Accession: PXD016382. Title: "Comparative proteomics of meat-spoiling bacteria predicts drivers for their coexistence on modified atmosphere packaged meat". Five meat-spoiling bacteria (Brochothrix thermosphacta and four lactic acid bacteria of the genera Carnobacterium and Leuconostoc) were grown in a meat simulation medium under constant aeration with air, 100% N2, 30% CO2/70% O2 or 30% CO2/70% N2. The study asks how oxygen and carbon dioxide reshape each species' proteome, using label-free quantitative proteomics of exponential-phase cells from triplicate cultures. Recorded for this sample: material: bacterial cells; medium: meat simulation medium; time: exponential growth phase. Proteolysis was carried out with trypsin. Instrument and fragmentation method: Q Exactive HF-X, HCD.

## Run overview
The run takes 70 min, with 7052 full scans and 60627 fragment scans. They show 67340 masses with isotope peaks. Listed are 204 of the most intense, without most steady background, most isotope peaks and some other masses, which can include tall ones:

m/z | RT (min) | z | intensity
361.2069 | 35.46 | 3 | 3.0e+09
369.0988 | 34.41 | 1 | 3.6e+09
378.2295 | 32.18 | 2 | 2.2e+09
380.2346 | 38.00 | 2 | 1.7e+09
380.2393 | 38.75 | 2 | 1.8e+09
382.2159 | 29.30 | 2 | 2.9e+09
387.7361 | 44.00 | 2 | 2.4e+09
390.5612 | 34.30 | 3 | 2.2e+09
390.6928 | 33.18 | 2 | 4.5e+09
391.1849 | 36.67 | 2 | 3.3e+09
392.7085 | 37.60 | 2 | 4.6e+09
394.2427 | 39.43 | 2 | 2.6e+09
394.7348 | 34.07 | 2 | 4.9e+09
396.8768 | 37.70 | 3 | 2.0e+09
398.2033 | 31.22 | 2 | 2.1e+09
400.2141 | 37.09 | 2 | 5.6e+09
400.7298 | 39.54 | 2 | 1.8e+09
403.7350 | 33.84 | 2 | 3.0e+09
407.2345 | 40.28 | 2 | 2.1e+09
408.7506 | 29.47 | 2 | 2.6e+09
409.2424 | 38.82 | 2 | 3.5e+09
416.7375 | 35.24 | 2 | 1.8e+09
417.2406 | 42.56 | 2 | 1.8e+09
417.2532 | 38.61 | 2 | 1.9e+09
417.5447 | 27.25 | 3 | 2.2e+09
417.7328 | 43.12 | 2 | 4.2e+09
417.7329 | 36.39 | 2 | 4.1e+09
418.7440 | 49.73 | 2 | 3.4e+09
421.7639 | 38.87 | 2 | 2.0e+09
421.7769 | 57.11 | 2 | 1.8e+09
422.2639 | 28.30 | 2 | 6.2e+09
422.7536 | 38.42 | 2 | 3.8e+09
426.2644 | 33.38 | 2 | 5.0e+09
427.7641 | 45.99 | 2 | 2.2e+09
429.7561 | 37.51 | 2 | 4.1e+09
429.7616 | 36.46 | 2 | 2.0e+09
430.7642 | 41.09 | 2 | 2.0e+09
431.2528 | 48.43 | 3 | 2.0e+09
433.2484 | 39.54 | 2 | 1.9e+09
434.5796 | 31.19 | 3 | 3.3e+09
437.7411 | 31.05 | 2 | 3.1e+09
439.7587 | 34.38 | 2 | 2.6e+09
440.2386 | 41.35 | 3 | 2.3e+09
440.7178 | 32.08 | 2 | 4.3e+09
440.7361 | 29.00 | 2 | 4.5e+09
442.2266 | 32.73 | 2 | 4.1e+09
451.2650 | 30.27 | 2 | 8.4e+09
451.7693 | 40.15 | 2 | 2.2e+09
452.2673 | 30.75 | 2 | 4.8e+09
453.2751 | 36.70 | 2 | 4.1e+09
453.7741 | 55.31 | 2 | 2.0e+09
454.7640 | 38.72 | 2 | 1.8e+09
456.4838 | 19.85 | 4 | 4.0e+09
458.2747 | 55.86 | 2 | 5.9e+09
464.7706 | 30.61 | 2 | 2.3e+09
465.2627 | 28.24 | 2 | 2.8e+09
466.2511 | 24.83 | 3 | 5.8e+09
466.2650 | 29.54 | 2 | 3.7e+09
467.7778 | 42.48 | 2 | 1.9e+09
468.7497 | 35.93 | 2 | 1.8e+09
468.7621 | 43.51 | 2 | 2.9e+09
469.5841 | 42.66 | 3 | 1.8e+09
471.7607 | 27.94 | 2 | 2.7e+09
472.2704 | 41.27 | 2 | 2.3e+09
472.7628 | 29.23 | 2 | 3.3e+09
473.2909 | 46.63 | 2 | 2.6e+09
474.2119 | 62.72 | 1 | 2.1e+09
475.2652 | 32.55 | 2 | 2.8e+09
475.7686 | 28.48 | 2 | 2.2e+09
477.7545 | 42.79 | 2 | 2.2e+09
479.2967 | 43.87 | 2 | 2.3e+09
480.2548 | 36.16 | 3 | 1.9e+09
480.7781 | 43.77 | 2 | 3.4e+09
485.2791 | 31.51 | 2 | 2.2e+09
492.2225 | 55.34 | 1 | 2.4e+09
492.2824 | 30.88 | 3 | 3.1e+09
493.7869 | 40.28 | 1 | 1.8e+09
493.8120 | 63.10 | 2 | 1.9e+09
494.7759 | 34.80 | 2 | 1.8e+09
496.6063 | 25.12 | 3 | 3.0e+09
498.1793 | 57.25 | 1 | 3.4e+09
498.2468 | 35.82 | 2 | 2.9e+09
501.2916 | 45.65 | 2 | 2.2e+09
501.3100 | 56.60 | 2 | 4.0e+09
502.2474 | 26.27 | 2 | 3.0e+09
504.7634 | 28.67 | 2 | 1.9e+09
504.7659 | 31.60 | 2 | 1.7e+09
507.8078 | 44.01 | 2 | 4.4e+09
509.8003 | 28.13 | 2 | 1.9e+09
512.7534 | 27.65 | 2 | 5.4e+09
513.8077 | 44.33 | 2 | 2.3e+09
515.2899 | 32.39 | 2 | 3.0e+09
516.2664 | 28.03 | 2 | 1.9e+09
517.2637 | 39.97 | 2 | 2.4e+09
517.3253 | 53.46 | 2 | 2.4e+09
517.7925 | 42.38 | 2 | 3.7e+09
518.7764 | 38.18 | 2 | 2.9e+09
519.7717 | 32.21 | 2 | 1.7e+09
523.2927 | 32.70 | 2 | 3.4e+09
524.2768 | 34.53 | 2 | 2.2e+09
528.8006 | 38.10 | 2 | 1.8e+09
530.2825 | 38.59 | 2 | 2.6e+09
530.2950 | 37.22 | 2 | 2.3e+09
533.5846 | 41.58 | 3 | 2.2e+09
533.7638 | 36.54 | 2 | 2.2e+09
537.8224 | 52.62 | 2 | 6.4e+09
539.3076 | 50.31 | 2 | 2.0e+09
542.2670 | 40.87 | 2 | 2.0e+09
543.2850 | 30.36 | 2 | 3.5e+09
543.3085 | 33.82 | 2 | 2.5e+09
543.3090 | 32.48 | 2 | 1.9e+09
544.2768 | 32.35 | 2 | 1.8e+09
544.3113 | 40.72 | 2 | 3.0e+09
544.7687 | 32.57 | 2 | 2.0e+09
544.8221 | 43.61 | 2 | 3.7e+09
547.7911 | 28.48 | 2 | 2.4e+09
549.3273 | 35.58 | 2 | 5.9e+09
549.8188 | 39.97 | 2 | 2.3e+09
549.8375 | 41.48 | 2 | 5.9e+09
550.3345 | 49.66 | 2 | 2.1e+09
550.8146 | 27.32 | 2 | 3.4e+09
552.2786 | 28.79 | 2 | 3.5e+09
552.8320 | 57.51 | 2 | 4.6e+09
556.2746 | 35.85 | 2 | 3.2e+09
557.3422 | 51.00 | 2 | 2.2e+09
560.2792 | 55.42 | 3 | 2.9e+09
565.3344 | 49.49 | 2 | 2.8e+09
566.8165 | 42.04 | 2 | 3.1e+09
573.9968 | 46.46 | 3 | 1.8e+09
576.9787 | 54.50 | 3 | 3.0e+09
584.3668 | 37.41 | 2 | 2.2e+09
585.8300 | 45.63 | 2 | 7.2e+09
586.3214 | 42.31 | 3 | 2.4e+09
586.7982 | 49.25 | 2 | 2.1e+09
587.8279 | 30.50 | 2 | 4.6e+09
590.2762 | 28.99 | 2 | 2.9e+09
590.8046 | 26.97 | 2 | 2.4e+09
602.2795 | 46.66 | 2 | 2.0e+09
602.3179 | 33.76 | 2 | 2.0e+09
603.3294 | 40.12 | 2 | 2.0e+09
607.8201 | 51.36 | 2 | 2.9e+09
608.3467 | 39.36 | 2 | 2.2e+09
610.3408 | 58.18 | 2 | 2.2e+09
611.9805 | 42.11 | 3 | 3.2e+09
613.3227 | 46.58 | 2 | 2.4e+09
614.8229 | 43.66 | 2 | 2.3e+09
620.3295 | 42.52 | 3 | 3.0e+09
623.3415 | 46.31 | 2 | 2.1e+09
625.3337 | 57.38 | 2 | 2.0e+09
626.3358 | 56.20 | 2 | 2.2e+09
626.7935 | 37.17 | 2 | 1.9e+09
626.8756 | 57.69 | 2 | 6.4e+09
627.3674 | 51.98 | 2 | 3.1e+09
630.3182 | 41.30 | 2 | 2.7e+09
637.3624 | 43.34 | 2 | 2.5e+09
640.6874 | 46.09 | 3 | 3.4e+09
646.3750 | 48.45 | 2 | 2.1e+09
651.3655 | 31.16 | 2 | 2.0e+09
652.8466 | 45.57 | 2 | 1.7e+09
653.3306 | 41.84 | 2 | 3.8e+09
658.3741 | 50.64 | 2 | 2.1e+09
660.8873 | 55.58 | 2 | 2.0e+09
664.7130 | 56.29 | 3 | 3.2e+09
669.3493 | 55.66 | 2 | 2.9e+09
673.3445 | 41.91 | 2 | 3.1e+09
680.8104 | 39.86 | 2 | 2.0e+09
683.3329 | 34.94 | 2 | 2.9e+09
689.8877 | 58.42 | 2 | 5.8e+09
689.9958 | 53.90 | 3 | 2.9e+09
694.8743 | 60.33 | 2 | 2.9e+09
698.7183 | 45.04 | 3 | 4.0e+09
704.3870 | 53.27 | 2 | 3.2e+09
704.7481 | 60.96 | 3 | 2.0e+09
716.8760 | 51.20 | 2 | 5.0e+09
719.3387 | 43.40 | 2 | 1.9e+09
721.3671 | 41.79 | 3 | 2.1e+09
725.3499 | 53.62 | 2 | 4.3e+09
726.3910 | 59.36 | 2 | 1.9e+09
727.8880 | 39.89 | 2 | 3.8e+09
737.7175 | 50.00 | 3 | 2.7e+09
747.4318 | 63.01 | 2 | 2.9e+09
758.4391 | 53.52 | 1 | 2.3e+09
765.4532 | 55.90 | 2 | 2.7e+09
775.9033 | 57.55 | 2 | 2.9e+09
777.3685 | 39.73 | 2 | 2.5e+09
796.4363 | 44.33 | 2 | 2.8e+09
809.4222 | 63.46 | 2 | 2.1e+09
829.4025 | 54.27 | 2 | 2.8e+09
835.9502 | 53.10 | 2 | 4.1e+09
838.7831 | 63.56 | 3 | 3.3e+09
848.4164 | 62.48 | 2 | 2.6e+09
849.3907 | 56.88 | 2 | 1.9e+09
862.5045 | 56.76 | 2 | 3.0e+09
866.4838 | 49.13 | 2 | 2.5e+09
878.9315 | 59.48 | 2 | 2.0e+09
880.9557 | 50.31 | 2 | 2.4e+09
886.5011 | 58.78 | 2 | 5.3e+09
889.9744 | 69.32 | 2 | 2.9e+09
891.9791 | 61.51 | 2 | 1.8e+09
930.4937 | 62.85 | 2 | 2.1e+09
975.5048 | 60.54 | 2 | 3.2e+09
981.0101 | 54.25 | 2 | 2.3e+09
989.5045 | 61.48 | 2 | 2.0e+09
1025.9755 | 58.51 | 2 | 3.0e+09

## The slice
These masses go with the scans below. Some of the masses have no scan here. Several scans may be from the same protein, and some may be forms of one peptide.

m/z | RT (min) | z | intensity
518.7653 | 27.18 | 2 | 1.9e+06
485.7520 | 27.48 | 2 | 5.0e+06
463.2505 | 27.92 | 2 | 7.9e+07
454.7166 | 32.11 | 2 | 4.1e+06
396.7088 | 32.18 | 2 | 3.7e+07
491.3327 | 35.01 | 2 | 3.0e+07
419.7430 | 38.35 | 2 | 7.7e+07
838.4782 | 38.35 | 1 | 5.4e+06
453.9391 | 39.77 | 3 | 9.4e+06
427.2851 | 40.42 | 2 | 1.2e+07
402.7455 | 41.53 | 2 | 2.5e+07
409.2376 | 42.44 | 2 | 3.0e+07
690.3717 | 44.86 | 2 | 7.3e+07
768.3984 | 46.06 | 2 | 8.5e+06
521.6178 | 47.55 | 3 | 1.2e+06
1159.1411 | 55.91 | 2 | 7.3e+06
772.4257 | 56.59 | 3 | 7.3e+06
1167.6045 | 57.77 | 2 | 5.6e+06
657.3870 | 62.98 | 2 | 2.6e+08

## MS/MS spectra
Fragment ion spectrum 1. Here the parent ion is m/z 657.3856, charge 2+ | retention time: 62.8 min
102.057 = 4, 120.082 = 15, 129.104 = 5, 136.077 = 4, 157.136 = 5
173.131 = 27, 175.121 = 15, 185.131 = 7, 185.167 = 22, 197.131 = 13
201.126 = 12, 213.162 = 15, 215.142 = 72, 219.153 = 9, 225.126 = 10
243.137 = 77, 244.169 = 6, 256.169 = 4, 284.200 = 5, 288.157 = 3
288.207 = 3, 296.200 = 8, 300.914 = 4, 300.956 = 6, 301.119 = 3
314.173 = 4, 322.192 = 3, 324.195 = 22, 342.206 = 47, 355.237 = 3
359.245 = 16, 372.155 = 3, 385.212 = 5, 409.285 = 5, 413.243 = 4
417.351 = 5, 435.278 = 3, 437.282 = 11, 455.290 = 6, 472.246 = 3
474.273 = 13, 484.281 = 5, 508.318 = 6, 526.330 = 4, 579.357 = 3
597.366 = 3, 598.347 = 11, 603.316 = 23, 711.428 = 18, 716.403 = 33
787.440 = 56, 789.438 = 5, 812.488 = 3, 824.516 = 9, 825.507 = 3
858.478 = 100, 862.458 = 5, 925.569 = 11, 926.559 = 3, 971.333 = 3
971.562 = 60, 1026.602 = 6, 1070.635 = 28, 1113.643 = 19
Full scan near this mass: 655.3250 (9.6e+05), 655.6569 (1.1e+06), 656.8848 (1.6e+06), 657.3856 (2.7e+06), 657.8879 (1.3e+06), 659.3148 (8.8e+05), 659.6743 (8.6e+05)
Annotated peaks: 173.131 [a2] | 1113.643 [y9] | 711.428 [y5] | 120.082 [Imm-F] | 175.121 [y1] | 201.126 [b2] | 598.347 [y4] | 925.569 [y7] | 824.516 [y6] | 1026.602 [y8] | 136.077 [Imm-Y] | 435.278 [y3] | 322.192 [y2] | 288.157 [b3] | 472.246 [b5-H2O]
Ranking:
1. SLSTTIIYIFR (almost certain, 99%)
Source protein: ABC transporter substrate-binding protein/permease (KIJ07_05265, A0ABS7V4F1)
Further peaks fit a co-eluting peptide: EIVIAALEDALR (2+), giving 243.137 [b2] | 288.207 [y2] | 342.206 [b3] | 359.245 [y3] | 455.290 [b4] | 474.273 [y4] | 526.330 [b5] | 597.366 [b6] | 603.316 [y5] | 716.403 [y6] | 787.440 [y7] | 858.478 [y8] | 971.562 [y9] | 1070.635 [y10]

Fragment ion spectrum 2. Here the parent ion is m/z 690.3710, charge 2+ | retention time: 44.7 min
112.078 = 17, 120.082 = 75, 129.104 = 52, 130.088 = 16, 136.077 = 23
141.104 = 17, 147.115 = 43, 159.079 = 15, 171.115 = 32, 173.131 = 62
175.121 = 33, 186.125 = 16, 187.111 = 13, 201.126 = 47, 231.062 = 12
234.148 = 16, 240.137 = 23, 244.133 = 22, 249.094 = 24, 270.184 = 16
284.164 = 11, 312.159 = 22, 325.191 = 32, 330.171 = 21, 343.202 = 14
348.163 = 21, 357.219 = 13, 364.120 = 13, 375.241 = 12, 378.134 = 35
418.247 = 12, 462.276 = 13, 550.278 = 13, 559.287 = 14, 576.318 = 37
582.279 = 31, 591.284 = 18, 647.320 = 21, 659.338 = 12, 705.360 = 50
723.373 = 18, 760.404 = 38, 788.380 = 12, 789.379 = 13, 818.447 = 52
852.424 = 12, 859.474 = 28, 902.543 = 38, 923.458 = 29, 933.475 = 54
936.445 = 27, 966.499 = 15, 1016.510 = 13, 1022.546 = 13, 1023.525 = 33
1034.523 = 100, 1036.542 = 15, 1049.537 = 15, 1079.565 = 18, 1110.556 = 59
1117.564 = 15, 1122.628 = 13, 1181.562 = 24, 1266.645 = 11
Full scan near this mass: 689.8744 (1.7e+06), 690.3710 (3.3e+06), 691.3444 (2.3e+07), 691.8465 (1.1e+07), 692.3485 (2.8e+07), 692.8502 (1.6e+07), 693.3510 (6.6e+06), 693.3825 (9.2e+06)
Annotated peaks: 120.082 [Imm-F] | 1110.556 [y11] | 129.104 [y1-H2O] | 147.115 [y1] | 1023.525 [y10] | 171.115 [b2] | 270.184 [b3] | 130.088 [y1-NH3] | 966.499 [y9] | 357.219 [b4] | 1266.645 [y13]
Ranking:
1. IGVSGGTDASQFIK (highly likely, 90%)
Source protein: ArgE/DapE family deacylase (KII88_01210, A0AB35FXL8)

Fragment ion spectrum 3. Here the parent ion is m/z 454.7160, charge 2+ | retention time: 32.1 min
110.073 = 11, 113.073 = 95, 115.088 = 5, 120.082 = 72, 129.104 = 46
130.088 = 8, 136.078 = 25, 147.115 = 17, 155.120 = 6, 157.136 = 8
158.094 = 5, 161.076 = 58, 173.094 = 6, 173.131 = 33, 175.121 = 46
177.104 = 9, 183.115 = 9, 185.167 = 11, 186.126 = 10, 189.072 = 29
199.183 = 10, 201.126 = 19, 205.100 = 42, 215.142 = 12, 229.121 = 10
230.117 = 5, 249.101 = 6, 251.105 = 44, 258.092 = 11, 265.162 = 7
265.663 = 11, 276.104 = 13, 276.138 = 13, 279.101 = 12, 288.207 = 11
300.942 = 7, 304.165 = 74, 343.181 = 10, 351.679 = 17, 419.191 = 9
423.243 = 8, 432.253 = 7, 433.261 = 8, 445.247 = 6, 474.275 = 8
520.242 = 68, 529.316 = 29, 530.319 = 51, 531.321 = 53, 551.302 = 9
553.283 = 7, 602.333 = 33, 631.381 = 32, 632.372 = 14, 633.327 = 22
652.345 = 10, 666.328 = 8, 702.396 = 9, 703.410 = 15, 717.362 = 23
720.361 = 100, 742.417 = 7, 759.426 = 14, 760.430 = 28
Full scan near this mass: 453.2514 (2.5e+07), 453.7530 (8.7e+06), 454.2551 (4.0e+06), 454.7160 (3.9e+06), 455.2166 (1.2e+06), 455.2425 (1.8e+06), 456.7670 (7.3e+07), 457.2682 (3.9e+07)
Annotated peaks: 720.361 [y6] | 304.165 [y2] | 520.242 [y4] | 161.076 [a2] | 175.121 [y1] | 189.072 [b2] | 633.327 [y5] | 351.679 [y6-H2O++] | 276.104 [b3] | 258.092 [b3-H2O] | 419.191 [y3] | 158.094 [y1-NH3]
Ranking:
1. GMSITDER (almost certain, 99%)
Source protein: ABC transporter substrate-binding protein/permease (KIJ07_05265, A0ABS7V4F1)

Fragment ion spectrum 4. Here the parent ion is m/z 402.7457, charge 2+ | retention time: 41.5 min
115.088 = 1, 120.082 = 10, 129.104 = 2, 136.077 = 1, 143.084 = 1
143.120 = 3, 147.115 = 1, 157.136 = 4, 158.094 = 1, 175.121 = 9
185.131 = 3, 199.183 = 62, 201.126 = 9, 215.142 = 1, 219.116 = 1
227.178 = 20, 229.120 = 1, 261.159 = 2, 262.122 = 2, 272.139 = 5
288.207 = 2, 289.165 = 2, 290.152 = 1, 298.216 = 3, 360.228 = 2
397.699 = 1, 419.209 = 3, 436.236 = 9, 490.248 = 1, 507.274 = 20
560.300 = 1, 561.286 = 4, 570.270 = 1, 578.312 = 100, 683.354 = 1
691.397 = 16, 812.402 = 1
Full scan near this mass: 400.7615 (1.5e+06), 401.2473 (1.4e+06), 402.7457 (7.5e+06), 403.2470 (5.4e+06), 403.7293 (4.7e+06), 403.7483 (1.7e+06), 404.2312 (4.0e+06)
Annotated peaks: 578.312 [y5] | 199.183 [a2] | 227.178 [b2] | 507.274 [y4] | 691.397 [y6] | 120.082 [Imm-F] | 175.121 [y1] | 436.236 [y3] | 272.139 [y2-NH3] | 561.286 [y5-NH3] | 157.136 [LA-CO internal] | 298.216 [b3] | 419.209 [y3-NH3] | 185.131 [LA internal] | 289.165 [y2] | 262.122 [FN internal] | 158.094 [y1-NH3] | 115.088 [AA-CO internal] | 143.084 [AA internal] | 219.116 [AF internal] | 490.248 [y4-NH3] | 290.152 [AAF internal]
Ranking:
1. LLAAFNR (almost certain, 99%)
Source protein: ABC transporter substrate-binding protein/permease (KIJ07_05265, A0ABS7V4F1)

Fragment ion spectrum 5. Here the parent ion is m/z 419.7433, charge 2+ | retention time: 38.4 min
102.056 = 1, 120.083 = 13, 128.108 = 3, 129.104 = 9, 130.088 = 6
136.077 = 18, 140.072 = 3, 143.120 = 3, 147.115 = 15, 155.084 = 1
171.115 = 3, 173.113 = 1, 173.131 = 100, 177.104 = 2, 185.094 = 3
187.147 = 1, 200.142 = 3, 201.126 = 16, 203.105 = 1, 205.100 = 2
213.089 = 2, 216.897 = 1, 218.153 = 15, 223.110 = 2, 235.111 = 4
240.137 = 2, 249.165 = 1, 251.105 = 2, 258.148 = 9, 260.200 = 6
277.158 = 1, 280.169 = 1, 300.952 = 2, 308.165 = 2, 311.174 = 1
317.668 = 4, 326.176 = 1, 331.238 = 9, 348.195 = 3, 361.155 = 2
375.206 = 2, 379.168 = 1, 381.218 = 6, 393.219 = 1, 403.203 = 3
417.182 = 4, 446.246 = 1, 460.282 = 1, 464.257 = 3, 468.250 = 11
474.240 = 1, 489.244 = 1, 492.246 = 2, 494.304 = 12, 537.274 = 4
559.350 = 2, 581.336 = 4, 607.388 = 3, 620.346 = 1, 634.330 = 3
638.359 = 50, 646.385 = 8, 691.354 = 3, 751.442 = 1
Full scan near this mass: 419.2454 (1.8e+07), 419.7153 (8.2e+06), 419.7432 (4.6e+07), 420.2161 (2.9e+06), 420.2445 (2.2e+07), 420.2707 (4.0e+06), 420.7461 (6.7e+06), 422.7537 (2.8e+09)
Annotated peaks: 173.131 [a2] | 638.359 [y6] | 136.077 [Imm-Y] | 201.126 [b2] | 147.115 [y1] | 218.153 [y2] | 468.250 [y4] | 129.104 [y1-H2O] | 258.148 [b3] | 381.218 [y3] | 130.088 [y1-NH3] | 581.336 [y5] | 235.111 [YA internal] | 200.142 [y2-H2O] | 171.115 [LG internal] | 143.120 [LG-CO internal] | 251.105 [SY internal] | 223.110 [SY-CO internal] | 240.137 [b3-H2O] | 751.442 [y7] | 620.346 [y6-H2O]
Ranking:
1. SLGLSYAK (almost certain, 99%)
Source protein: ABC transporter substrate-binding protein/permease (KIJ07_05265, A0ABS7V4F1)

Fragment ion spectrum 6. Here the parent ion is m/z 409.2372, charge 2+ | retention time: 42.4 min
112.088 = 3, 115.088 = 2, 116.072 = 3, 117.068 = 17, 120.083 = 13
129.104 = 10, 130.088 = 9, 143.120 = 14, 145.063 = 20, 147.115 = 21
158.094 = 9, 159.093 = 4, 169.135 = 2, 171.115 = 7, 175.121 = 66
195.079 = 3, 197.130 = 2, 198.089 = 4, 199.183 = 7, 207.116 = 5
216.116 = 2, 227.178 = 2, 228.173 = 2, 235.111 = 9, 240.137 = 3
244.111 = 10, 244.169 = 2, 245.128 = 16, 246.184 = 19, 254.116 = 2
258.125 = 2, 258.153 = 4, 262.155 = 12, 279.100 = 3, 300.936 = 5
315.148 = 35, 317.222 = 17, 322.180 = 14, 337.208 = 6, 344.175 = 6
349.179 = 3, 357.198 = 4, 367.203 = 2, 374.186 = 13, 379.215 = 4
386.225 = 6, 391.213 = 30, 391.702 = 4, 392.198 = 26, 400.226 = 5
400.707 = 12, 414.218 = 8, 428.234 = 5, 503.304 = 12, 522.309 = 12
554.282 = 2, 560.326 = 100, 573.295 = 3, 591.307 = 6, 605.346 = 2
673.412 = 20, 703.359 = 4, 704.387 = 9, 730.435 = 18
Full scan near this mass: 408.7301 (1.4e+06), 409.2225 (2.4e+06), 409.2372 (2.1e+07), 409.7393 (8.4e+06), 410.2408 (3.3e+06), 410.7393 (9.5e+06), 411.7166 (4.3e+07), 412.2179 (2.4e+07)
Annotated peaks: 560.326 [y5] | 315.148 [GWA internal] | 147.115 [y1] | 673.412 [y6] | 145.063 [b2] | 246.184 [y2] | 730.435 [y7] | 317.222 [y3] | 117.068 [a2] | 503.304 [y4] | 129.104 [y1-H2O] | 130.088 [y1-NH3] | 414.218 [GIGW internal] | 337.208 [y6++] | 428.234 [IGWA internal] | 159.093 [Imm-W] | 357.198 [IGW internal] | 240.137 [b3-H2O] | 228.173 [y2-H2O] | 554.282 [b6-H2O]
Ranking:
1. SGIGWAVK (almost certain, 99%)
Source protein: ABC transporter substrate-binding protein/permease (KIJ07_05265, A0ABS7V4F1)

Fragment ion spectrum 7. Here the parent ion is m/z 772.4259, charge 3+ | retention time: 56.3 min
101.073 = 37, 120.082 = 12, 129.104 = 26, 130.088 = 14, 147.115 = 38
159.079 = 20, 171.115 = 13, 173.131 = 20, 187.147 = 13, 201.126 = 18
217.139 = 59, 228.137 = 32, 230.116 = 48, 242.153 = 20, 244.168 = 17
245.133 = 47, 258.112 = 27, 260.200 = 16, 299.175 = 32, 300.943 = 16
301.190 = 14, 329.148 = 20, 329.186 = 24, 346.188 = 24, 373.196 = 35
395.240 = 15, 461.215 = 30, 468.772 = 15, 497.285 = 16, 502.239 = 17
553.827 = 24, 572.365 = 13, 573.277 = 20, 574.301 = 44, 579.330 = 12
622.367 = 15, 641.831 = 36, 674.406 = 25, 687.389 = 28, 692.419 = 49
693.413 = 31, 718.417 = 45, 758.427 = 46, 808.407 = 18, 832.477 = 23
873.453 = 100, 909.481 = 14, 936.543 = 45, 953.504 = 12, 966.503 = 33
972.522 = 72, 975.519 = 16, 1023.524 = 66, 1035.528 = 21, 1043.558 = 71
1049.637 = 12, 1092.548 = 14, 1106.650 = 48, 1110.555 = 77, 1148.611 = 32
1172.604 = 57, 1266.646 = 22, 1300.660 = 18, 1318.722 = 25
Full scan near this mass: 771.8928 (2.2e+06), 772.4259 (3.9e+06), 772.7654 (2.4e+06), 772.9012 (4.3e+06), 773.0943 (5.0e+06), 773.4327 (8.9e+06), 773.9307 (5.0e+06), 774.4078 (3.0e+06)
Compared with scan 2, the neutral mass is about 935.53 Da heavier. The peaks in common include that scan's y1, y9, y10, y11 and y13. Shifted by that mass: that scan's b2 to 1106.650 (b10 here).
Annotated peaks: 1110.555 [y11] | 1023.524 [y10] | 692.419 [b6] | 1106.650 [b10] | 936.543 [b8] | 147.115 [y1] | 101.073 [Imm-Q] | 966.503 [y9] | 129.104 [y1-H2O] | 674.406 [b6-H2O] | 329.186 [QSL internal] | 553.827 [b10++] | 1266.646 [y13] | 260.200 [y2] | 395.240 [b7++] | 622.367 [y5] | 468.772 [b8++] | 130.088 [y1-NH3] | 1092.548 [y11-H2O] | 909.481 [y8] | 120.082 [Imm-F] | 1049.637 [b9] | 579.330 [b5]
Ranking:
1. LIHQSLPFIGVSGGTDASQFIK (almost certain, 99%)
Source protein: ArgE/DapE family deacylase (KII88_01210, A0AB35FXL8)
Further peaks fit a co-eluting peptide: MLQEAVDALIDNGR (2+), giving 245.133 [b2] | 346.188 [y3] | 373.196 [b3] | 461.215 [y4] | 502.239 [b4] | 573.277 [b5] | 574.301 [y5] | 687.389 [y6] | 758.427 [y7] | 873.453 [y8] | 972.522 [y9] | 1043.558 [y10] | 1172.604 [y11] | 1300.660 [y12]

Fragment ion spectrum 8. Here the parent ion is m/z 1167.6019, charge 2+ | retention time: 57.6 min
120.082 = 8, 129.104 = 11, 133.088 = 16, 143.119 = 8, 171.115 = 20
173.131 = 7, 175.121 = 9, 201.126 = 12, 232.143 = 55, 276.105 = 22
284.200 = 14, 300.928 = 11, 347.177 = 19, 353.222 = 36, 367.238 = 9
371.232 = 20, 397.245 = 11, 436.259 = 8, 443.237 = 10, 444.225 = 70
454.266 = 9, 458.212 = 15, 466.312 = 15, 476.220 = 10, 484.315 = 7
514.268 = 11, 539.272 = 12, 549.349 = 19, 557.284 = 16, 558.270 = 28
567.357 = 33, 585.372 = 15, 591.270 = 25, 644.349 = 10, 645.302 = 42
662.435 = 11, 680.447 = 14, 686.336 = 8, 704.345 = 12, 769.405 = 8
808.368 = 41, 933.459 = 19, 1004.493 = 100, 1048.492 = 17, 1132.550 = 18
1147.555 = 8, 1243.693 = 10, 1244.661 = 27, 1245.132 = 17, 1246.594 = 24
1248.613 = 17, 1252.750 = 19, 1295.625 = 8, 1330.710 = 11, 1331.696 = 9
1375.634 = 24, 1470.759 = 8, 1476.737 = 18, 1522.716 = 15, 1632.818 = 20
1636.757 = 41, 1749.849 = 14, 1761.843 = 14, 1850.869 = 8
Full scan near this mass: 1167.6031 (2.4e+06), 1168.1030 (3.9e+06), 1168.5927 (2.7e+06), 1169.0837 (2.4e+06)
Annotated peaks: 1004.493 [y9] | 444.225 [y4] | 232.143 [y2] | 645.302 [y6] | 808.368 [y7] | 1636.757 [y14] | 353.222 [b4-H2O] | 567.357 [b6-H2O] | 558.270 [y5] | 1246.594 [y11] | 1375.634 [y12] | 371.232 [b4] | 171.115 [b2] | 1132.550 [y10] | 1522.716 [y13] | 466.312 [b5-H2O] | 585.372 [b6] | 680.447 [b7-H2O] | 284.200 [b3] | 1749.849 [y15] | 201.126 [LS internal] | 1330.710 [b12] | 175.121 [y1] | 120.082 [Imm-F] | 143.119 [a2] | 173.131 [LS-CO internal] | 484.315 [b5]
Ranking:
1. AVLSLTINFENQPVYSNPN[+0.9840]GR (almost certain, 99%)
Source protein: ArgE/DapE family deacylase (KII88_01210, A0AB35FXL8)

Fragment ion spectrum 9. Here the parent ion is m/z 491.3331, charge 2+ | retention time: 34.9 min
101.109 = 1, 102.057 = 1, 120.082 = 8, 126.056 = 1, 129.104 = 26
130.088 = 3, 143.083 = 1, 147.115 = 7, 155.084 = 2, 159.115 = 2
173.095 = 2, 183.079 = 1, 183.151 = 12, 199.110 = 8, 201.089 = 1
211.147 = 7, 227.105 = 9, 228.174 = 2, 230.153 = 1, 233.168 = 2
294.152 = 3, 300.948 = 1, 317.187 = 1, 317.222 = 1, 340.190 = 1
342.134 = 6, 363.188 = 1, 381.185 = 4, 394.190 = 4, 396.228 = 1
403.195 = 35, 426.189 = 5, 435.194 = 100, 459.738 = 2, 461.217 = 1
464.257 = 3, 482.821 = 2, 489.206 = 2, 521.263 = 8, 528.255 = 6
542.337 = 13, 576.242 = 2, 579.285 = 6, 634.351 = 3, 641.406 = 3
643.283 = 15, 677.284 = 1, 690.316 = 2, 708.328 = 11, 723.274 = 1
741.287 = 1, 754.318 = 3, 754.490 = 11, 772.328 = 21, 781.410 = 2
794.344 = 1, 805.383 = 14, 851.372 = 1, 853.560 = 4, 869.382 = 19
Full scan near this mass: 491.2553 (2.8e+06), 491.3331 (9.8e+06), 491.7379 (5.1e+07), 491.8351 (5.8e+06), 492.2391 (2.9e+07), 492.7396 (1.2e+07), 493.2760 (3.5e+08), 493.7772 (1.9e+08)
Annotated peaks: 129.104 [y1-H2O] | 542.337 [y5] | 754.490 [y7] | 147.115 [y1] | 211.147 [b2-NH3] | 853.560 [y8] | 641.406 [y6] | 130.088 [y1-NH3] | 482.821 [p-NH3++] | 228.174 [b2] | 317.222 [y3] | 101.109 [a1]
Ranking:
1. KVIVPQGLK (highly likely, 90%)
Source protein: ABC transporter substrate-binding protein/permease (KIJ07_05265, A0ABS7V4F1)
Further peaks fit a co-eluting peptide: LPEDFSM[+15.9949]K (2+), giving 294.152 [y2] | 340.190 [b3] | 381.185 [y3] | 528.255 [y4] | 643.283 [y5] | 772.328 [y6] | 869.382 [y7]

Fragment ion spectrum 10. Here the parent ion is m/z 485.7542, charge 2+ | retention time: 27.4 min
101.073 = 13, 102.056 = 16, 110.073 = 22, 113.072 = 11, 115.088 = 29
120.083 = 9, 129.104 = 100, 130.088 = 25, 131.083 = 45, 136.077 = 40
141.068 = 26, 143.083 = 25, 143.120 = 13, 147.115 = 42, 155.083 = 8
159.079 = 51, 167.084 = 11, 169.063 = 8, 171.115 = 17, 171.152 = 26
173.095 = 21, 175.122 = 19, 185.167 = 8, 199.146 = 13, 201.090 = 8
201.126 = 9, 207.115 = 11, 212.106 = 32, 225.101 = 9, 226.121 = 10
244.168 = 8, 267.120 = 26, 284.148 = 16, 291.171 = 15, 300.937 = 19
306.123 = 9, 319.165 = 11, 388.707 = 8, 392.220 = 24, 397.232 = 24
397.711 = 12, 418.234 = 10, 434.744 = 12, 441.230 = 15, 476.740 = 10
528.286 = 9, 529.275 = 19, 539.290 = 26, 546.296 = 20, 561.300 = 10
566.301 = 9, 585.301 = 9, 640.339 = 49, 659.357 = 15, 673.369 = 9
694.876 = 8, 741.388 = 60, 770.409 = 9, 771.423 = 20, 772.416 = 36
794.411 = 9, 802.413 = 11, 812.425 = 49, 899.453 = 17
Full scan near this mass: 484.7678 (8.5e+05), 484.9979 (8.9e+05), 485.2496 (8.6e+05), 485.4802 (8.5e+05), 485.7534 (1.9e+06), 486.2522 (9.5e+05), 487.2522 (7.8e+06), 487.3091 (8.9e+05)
Annotated peaks: 129.104 [y1-H2O] | 741.388 [y7] | 159.079 [b2] | 640.339 [y6] | 812.425 [y8] | 131.083 [a2] | 147.115 [y1] | 212.106 [b3-H2O] | 141.068 [b2-H2O] | 539.290 [y5] | 130.088 [y1-NH3] | 392.220 [y4] | 899.453 [y9] | 441.230 [y9-H2O++] | 291.171 [y3] | 397.711 [y8-H2O++] | 120.083 [Imm-F] | 794.411 [y8-H2O]
Ranking:
1. ASATTFTGSK (almost certain, 99%)
Source protein: a variant or close relative of ABC transporter substrate-binding protein/permease (KIJ07_05265, A0ABS7V4F1)

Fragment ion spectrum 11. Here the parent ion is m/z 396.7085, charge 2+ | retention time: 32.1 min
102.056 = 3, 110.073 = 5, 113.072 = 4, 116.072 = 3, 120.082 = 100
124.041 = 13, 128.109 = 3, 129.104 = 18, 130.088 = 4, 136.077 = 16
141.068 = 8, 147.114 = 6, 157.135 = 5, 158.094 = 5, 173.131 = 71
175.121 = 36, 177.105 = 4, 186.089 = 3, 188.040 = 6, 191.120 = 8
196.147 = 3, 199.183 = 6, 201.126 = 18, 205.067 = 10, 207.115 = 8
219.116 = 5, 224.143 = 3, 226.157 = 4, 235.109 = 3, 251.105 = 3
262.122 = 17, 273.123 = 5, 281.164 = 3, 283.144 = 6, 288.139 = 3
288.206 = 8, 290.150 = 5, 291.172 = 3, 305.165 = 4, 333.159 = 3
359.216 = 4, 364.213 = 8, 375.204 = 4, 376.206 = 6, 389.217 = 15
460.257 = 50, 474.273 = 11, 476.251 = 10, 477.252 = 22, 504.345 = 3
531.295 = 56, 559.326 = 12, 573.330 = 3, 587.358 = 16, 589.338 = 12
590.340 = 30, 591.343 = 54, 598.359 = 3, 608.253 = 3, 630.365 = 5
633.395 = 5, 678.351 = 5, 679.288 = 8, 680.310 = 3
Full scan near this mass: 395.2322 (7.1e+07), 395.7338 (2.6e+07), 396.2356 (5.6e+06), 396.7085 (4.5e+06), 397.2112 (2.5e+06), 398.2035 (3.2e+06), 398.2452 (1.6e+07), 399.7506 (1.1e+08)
Annotated peaks: 120.082 [Imm-F] | 531.295 [y5] | 460.257 [y4] | 175.121 [y1] | 262.122 [b3] | 389.217 [y3] | 290.150 [y2] | 158.094 [y1-NH3] | 273.123 [y2-NH3] | 305.165 [a4] | 333.159 [b4]
Ranking:
1. GGFAAVDR (almost certain, 99%)
Source protein: ABC transporter substrate-binding protein/permease (KIJ07_05265, A0ABS7V4F1)

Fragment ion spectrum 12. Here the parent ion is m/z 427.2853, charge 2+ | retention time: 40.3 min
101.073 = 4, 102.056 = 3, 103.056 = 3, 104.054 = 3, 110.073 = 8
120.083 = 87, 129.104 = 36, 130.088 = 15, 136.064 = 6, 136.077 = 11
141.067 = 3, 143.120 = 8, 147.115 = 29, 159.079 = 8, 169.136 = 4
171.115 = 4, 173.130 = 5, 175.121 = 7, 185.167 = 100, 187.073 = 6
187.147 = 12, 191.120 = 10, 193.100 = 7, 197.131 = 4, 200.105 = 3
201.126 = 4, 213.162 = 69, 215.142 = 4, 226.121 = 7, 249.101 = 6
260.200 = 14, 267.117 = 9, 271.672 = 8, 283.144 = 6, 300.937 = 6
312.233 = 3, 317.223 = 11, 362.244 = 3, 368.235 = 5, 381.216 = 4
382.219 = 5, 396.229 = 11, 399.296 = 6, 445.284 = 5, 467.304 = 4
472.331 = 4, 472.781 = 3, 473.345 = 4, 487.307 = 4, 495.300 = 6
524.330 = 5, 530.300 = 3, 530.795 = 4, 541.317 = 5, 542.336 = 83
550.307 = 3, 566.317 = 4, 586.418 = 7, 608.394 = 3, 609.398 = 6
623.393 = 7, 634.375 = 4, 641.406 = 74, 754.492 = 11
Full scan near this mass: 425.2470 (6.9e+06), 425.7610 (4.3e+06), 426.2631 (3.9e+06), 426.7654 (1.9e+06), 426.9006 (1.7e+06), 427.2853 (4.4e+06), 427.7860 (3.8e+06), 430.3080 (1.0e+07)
Relative to scan 9, this peptide measures about 128.10 Da lighter. The peaks in common include that scan's y1, y3, y5, y6 and y7.
Annotated peaks: 185.167 [a2] | 542.336 [y5] | 641.406 [y6] | 213.162 [b2] | 129.104 [y1-H2O] | 147.115 [y1] | 130.088 [y1-NH3] | 260.200 [y2] | 317.223 [y3] | 754.492 [y7] | 396.229 [PQGL internal] | 143.120 [GL-CO internal] | 271.672 [y5++] | 226.121 [PQ internal] | 283.144 [PQG internal] | 445.284 [y4] | 197.131 [VP internal] | 169.136 [VP-CO internal] | 171.115 [GL internal] | 101.073 [Imm-Q] | 312.233 [b3]
Ranking:
1. VIVPQGLK (almost certain, 99%)
Source protein: ABC transporter substrate-binding protein/permease (KIJ07_05265, A0ABS7V4F1)

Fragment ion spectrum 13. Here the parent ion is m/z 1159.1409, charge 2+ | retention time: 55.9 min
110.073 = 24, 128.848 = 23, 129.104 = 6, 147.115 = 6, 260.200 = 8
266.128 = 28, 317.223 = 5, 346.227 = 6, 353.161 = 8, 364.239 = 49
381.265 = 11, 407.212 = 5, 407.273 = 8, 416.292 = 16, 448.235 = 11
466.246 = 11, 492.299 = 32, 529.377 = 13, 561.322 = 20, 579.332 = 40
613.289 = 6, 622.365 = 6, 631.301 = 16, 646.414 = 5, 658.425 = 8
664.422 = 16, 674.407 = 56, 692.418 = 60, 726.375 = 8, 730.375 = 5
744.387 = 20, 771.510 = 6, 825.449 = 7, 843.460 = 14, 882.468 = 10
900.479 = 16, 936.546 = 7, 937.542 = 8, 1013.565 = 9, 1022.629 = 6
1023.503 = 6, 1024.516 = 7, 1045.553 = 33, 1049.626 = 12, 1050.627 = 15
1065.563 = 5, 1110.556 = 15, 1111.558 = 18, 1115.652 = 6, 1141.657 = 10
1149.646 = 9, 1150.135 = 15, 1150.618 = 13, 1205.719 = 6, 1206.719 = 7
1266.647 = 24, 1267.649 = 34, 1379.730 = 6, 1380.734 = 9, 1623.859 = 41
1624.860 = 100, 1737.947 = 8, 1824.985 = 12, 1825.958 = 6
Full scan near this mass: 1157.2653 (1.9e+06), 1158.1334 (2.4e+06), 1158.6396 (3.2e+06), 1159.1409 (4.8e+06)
Annotated peaks: 1624.860 [y16 13C] | 692.418 [b6] | 674.407 [b6-H2O] | 364.239 [b3] | 1623.859 [y16] | 579.332 [b5] | 1267.649 [y13 13C] | 492.299 [b4] | 266.128 [HQ internal] | 1266.647 [y13] | 110.073 [Imm-H] | 561.322 [b5-H2O] | 1111.558 [y11 13C] | 664.422 [a6] | 1110.556 [y11] | 1050.627 [b9 13C] | 1049.626 [b9] | 466.246 [IHQS internal] | 882.468 [b18-NH3++] | 1380.734 [y14 13C] | 353.161 [HQS internal] | 937.542 [b8 13C] | 260.200 [y2] | 407.273 [y3] | 1206.719 [b11 13C] | 936.546 [b8] | 346.227 [b3-H2O] | 147.115 [y1] | 1205.719 [b11] | 622.365 [y5] | 129.104 [y1-H2O] | 1379.730 [y14]
Ranking:
1. LIHQSLPFIGVSGGTDASQFIK at M+2 (almost certain, 99%)
Source protein: ArgE/DapE family deacylase (KII88_01210, A0AB35FXL8)

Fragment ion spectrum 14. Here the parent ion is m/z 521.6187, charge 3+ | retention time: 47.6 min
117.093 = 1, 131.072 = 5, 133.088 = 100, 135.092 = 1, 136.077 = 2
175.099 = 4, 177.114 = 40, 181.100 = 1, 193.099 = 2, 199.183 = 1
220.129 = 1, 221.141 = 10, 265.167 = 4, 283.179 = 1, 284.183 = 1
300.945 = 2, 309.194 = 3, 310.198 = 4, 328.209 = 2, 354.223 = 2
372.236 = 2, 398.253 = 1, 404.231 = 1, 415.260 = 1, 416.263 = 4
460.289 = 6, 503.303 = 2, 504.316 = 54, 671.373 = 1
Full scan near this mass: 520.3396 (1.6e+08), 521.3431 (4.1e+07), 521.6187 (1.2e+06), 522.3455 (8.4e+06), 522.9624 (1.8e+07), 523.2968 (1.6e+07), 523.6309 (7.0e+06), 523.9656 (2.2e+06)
Annotated peaks: nothing assigned
Ranking: no confident match

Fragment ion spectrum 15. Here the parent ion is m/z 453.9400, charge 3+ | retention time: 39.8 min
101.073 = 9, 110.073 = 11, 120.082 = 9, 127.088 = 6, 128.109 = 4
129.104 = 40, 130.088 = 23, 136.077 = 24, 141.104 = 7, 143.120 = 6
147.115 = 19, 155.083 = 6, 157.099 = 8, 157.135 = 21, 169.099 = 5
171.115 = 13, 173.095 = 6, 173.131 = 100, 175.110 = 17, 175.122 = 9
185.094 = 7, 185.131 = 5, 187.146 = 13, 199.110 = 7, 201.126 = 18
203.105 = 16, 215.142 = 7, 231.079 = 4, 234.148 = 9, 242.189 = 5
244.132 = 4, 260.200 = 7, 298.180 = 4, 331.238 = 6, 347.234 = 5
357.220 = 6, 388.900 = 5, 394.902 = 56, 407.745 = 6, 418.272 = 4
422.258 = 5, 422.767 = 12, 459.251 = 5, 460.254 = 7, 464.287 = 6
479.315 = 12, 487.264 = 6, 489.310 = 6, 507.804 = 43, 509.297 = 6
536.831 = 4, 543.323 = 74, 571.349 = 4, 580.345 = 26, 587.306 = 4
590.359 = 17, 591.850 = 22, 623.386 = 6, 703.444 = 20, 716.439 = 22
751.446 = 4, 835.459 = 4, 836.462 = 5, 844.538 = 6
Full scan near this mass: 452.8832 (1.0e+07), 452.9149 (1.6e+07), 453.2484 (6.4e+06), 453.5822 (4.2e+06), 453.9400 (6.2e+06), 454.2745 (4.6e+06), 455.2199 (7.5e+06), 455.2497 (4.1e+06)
Annotated peaks: 173.131 [a2] | 129.104 [y1-H2O] | 580.345 [y11++] | 130.088 [y1-NH3] | 716.439 [y7] | 147.115 [y1] | 201.126 [b2] | 479.315 [y9++] | 422.767 [y8++] | 101.073 [Imm-Q] | 260.200 [y2] | 331.238 [y3] | 844.538 [y8] | 357.220 [DLK internal] | 242.189 [y2-H2O] | 536.831 [y10++]
Ranking:
1. SLSDLKGQTVALK (almost certain, 99%)
Source protein: ABC transporter substrate-binding protein/permease (KIJ07_05265, A0ABS7V4F1)
Further peaks fit a co-eluting peptide: TTLTAAISK (2+), giving 203.105 [b2] | 234.148 [y2] | 347.234 [y3] | 418.272 [y4] | 489.310 [y5] | 590.359 [y6] | 703.444 [y7]

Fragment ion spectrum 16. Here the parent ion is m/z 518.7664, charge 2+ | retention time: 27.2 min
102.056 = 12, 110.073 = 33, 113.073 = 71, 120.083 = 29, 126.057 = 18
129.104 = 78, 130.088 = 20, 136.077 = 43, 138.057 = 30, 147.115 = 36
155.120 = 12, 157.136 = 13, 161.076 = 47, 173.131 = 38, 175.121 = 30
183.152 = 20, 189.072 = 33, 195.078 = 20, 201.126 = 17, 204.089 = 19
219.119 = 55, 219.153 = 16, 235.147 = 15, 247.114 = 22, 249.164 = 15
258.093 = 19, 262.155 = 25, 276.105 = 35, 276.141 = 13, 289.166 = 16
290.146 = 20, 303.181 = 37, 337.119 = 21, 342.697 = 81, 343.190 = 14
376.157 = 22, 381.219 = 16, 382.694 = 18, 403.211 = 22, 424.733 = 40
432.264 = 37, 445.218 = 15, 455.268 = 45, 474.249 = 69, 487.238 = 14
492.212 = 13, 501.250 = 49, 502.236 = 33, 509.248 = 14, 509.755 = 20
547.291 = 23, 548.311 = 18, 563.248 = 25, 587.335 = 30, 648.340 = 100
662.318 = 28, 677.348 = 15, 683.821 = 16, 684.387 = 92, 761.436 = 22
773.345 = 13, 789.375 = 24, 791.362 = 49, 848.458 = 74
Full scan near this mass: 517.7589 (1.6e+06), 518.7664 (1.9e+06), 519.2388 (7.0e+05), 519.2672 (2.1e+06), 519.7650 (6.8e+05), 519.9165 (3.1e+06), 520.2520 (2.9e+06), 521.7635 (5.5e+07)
Compared with scan 3, the neutral mass is about 128.10 Da heavier. Shared peaks include that scan's b2 and b3. Moved by the same mass: that scan's y2 to 432.264 (y3 here), y3 to 547.291 (y4 here), y4 to 648.340 (y5 here), y6 to 848.458 (y7 here).
Annotated peaks: 648.340 [y5] | 129.104 [y1-H2O] | 848.458 [y7] | 161.076 [a2] | 424.733 [y7++] | 432.264 [y3] | 147.115 [y1] | 276.105 [b3] | 189.072 [b2] | 502.236 [TDER internal] | 547.291 [y4] | 509.755 [p-H2O++] | 130.088 [y1-NH3] | 258.093 [b3-H2O] | 381.219 [y6++] | 102.056 [Imm-E]
Ranking:
1. GMSITDERK (almost certain, 99%)
Source protein: ABC transporter substrate-binding protein/permease (KIJ07_05265, A0ABS7V4F1)

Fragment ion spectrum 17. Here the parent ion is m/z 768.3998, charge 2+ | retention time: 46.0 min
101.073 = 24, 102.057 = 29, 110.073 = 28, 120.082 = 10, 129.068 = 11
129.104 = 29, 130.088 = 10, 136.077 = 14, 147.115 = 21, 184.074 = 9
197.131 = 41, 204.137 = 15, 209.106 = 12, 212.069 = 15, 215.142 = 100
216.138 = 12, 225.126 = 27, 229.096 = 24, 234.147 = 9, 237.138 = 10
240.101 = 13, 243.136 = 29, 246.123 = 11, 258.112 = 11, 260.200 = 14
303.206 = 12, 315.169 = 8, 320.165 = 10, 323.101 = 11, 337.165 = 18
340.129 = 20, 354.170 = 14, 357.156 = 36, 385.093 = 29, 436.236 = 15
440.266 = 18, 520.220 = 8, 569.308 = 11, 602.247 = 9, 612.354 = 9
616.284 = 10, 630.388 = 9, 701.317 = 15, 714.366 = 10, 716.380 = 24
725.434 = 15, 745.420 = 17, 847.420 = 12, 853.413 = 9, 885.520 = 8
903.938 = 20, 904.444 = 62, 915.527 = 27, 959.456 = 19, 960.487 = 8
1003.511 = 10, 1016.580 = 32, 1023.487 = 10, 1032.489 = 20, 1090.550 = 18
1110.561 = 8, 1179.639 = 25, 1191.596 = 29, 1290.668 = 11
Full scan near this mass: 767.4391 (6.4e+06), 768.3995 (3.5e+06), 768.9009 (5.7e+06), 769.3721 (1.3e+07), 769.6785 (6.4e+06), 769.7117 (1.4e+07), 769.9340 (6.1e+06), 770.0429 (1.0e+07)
Annotated peaks: 357.156 [b3] | 1016.580 [y9] | 102.057 [Imm-E] | 129.104 [y1-H2O] | 915.527 [y8] | 1179.639 [y10] | 101.073 [Imm-Q] | 229.096 [b2] | 147.115 [y1] | 340.129 [b3-NH3] | 745.420 [y6] | 212.069 [b2-NH3] | 136.077 [Imm-Y] | 260.200 [y2] | 1290.668 [y11-NH3] | 130.088 [y1-NH3] | 630.388 [y5] | 520.220 [b4]
Ranking:
1. NNQYTGIDQEILK (almost certain, 99%)
Source protein: ABC transporter substrate-binding protein/permease (KIJ07_05265, A0ABS7V4F1)

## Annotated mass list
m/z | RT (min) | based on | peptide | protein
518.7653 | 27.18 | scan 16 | GMSITDERK | ABC transporter substrate-binding protein/permease (A0ABS7V4F1)
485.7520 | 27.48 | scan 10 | ASATTFTGSK | a variant or close relative of ABC transporter substrate-binding protein/permease (A0ABS7V4F1)
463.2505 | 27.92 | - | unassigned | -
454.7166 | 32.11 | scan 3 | GMSITDER | ABC transporter substrate-binding protein/permease (A0ABS7V4F1)
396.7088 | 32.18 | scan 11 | GGFAAVDR | ABC transporter substrate-binding protein/permease (A0ABS7V4F1)
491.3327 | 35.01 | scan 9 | KVIVPQGLK | ABC transporter substrate-binding protein/permease (A0ABS7V4F1)
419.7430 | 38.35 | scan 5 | SLGLSYAK | ABC transporter substrate-binding protein/permease (A0ABS7V4F1)
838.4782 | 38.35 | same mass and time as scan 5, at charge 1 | SLGLSYAK | ABC transporter substrate-binding protein/permease (A0ABS7V4F1)
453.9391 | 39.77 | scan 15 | SLSDLKGQTVALK | ABC transporter substrate-binding protein/permease (A0ABS7V4F1)
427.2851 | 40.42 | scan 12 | VIVPQGLK | ABC transporter substrate-binding protein/permease (A0ABS7V4F1)
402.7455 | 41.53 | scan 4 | LLAAFNR | ABC transporter substrate-binding protein/permease (A0ABS7V4F1)
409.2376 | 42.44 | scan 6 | SGIGWAVK | ABC transporter substrate-binding protein/permease (A0ABS7V4F1)
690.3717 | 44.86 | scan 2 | IGVSGGTDASQFIK | ArgE/DapE family deacylase (A0AB35FXL8)
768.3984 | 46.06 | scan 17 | NNQYTGIDQEILK | ABC transporter substrate-binding protein/permease (A0ABS7V4F1)
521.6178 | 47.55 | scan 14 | unassigned | -
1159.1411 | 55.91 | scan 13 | LIHQSLPFIGVSGGTDASQFIK at M+2 | ArgE/DapE family deacylase (A0AB35FXL8)
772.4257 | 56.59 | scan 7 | LIHQSLPFIGVSGGTDASQFIK | ArgE/DapE family deacylase (A0AB35FXL8)
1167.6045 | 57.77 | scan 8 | AVLSLTINFENQPVYSNPN[+0.9840]GR | ArgE/DapE family deacylase (A0AB35FXL8)
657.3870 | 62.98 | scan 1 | SLSTTIIYIFR | ABC transporter substrate-binding protein/permease (A0ABS7V4F1)

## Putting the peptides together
- Scans 1, 3, 4, 5, 6, 9, 10, 11, 12, 15, 16 and 17: 12 peptides of ABC transporter substrate-binding protein/permease (KIJ07_05265, A0ABS7V4F1) or of its close relatives.
- Scans 2, 7, 8 and 13: 3 peptides of ArgE/DapE family deacylase (KII88_01210, A0AB35FXL8). These scans cover residues 316-336 and 348-369 of its 414 residues.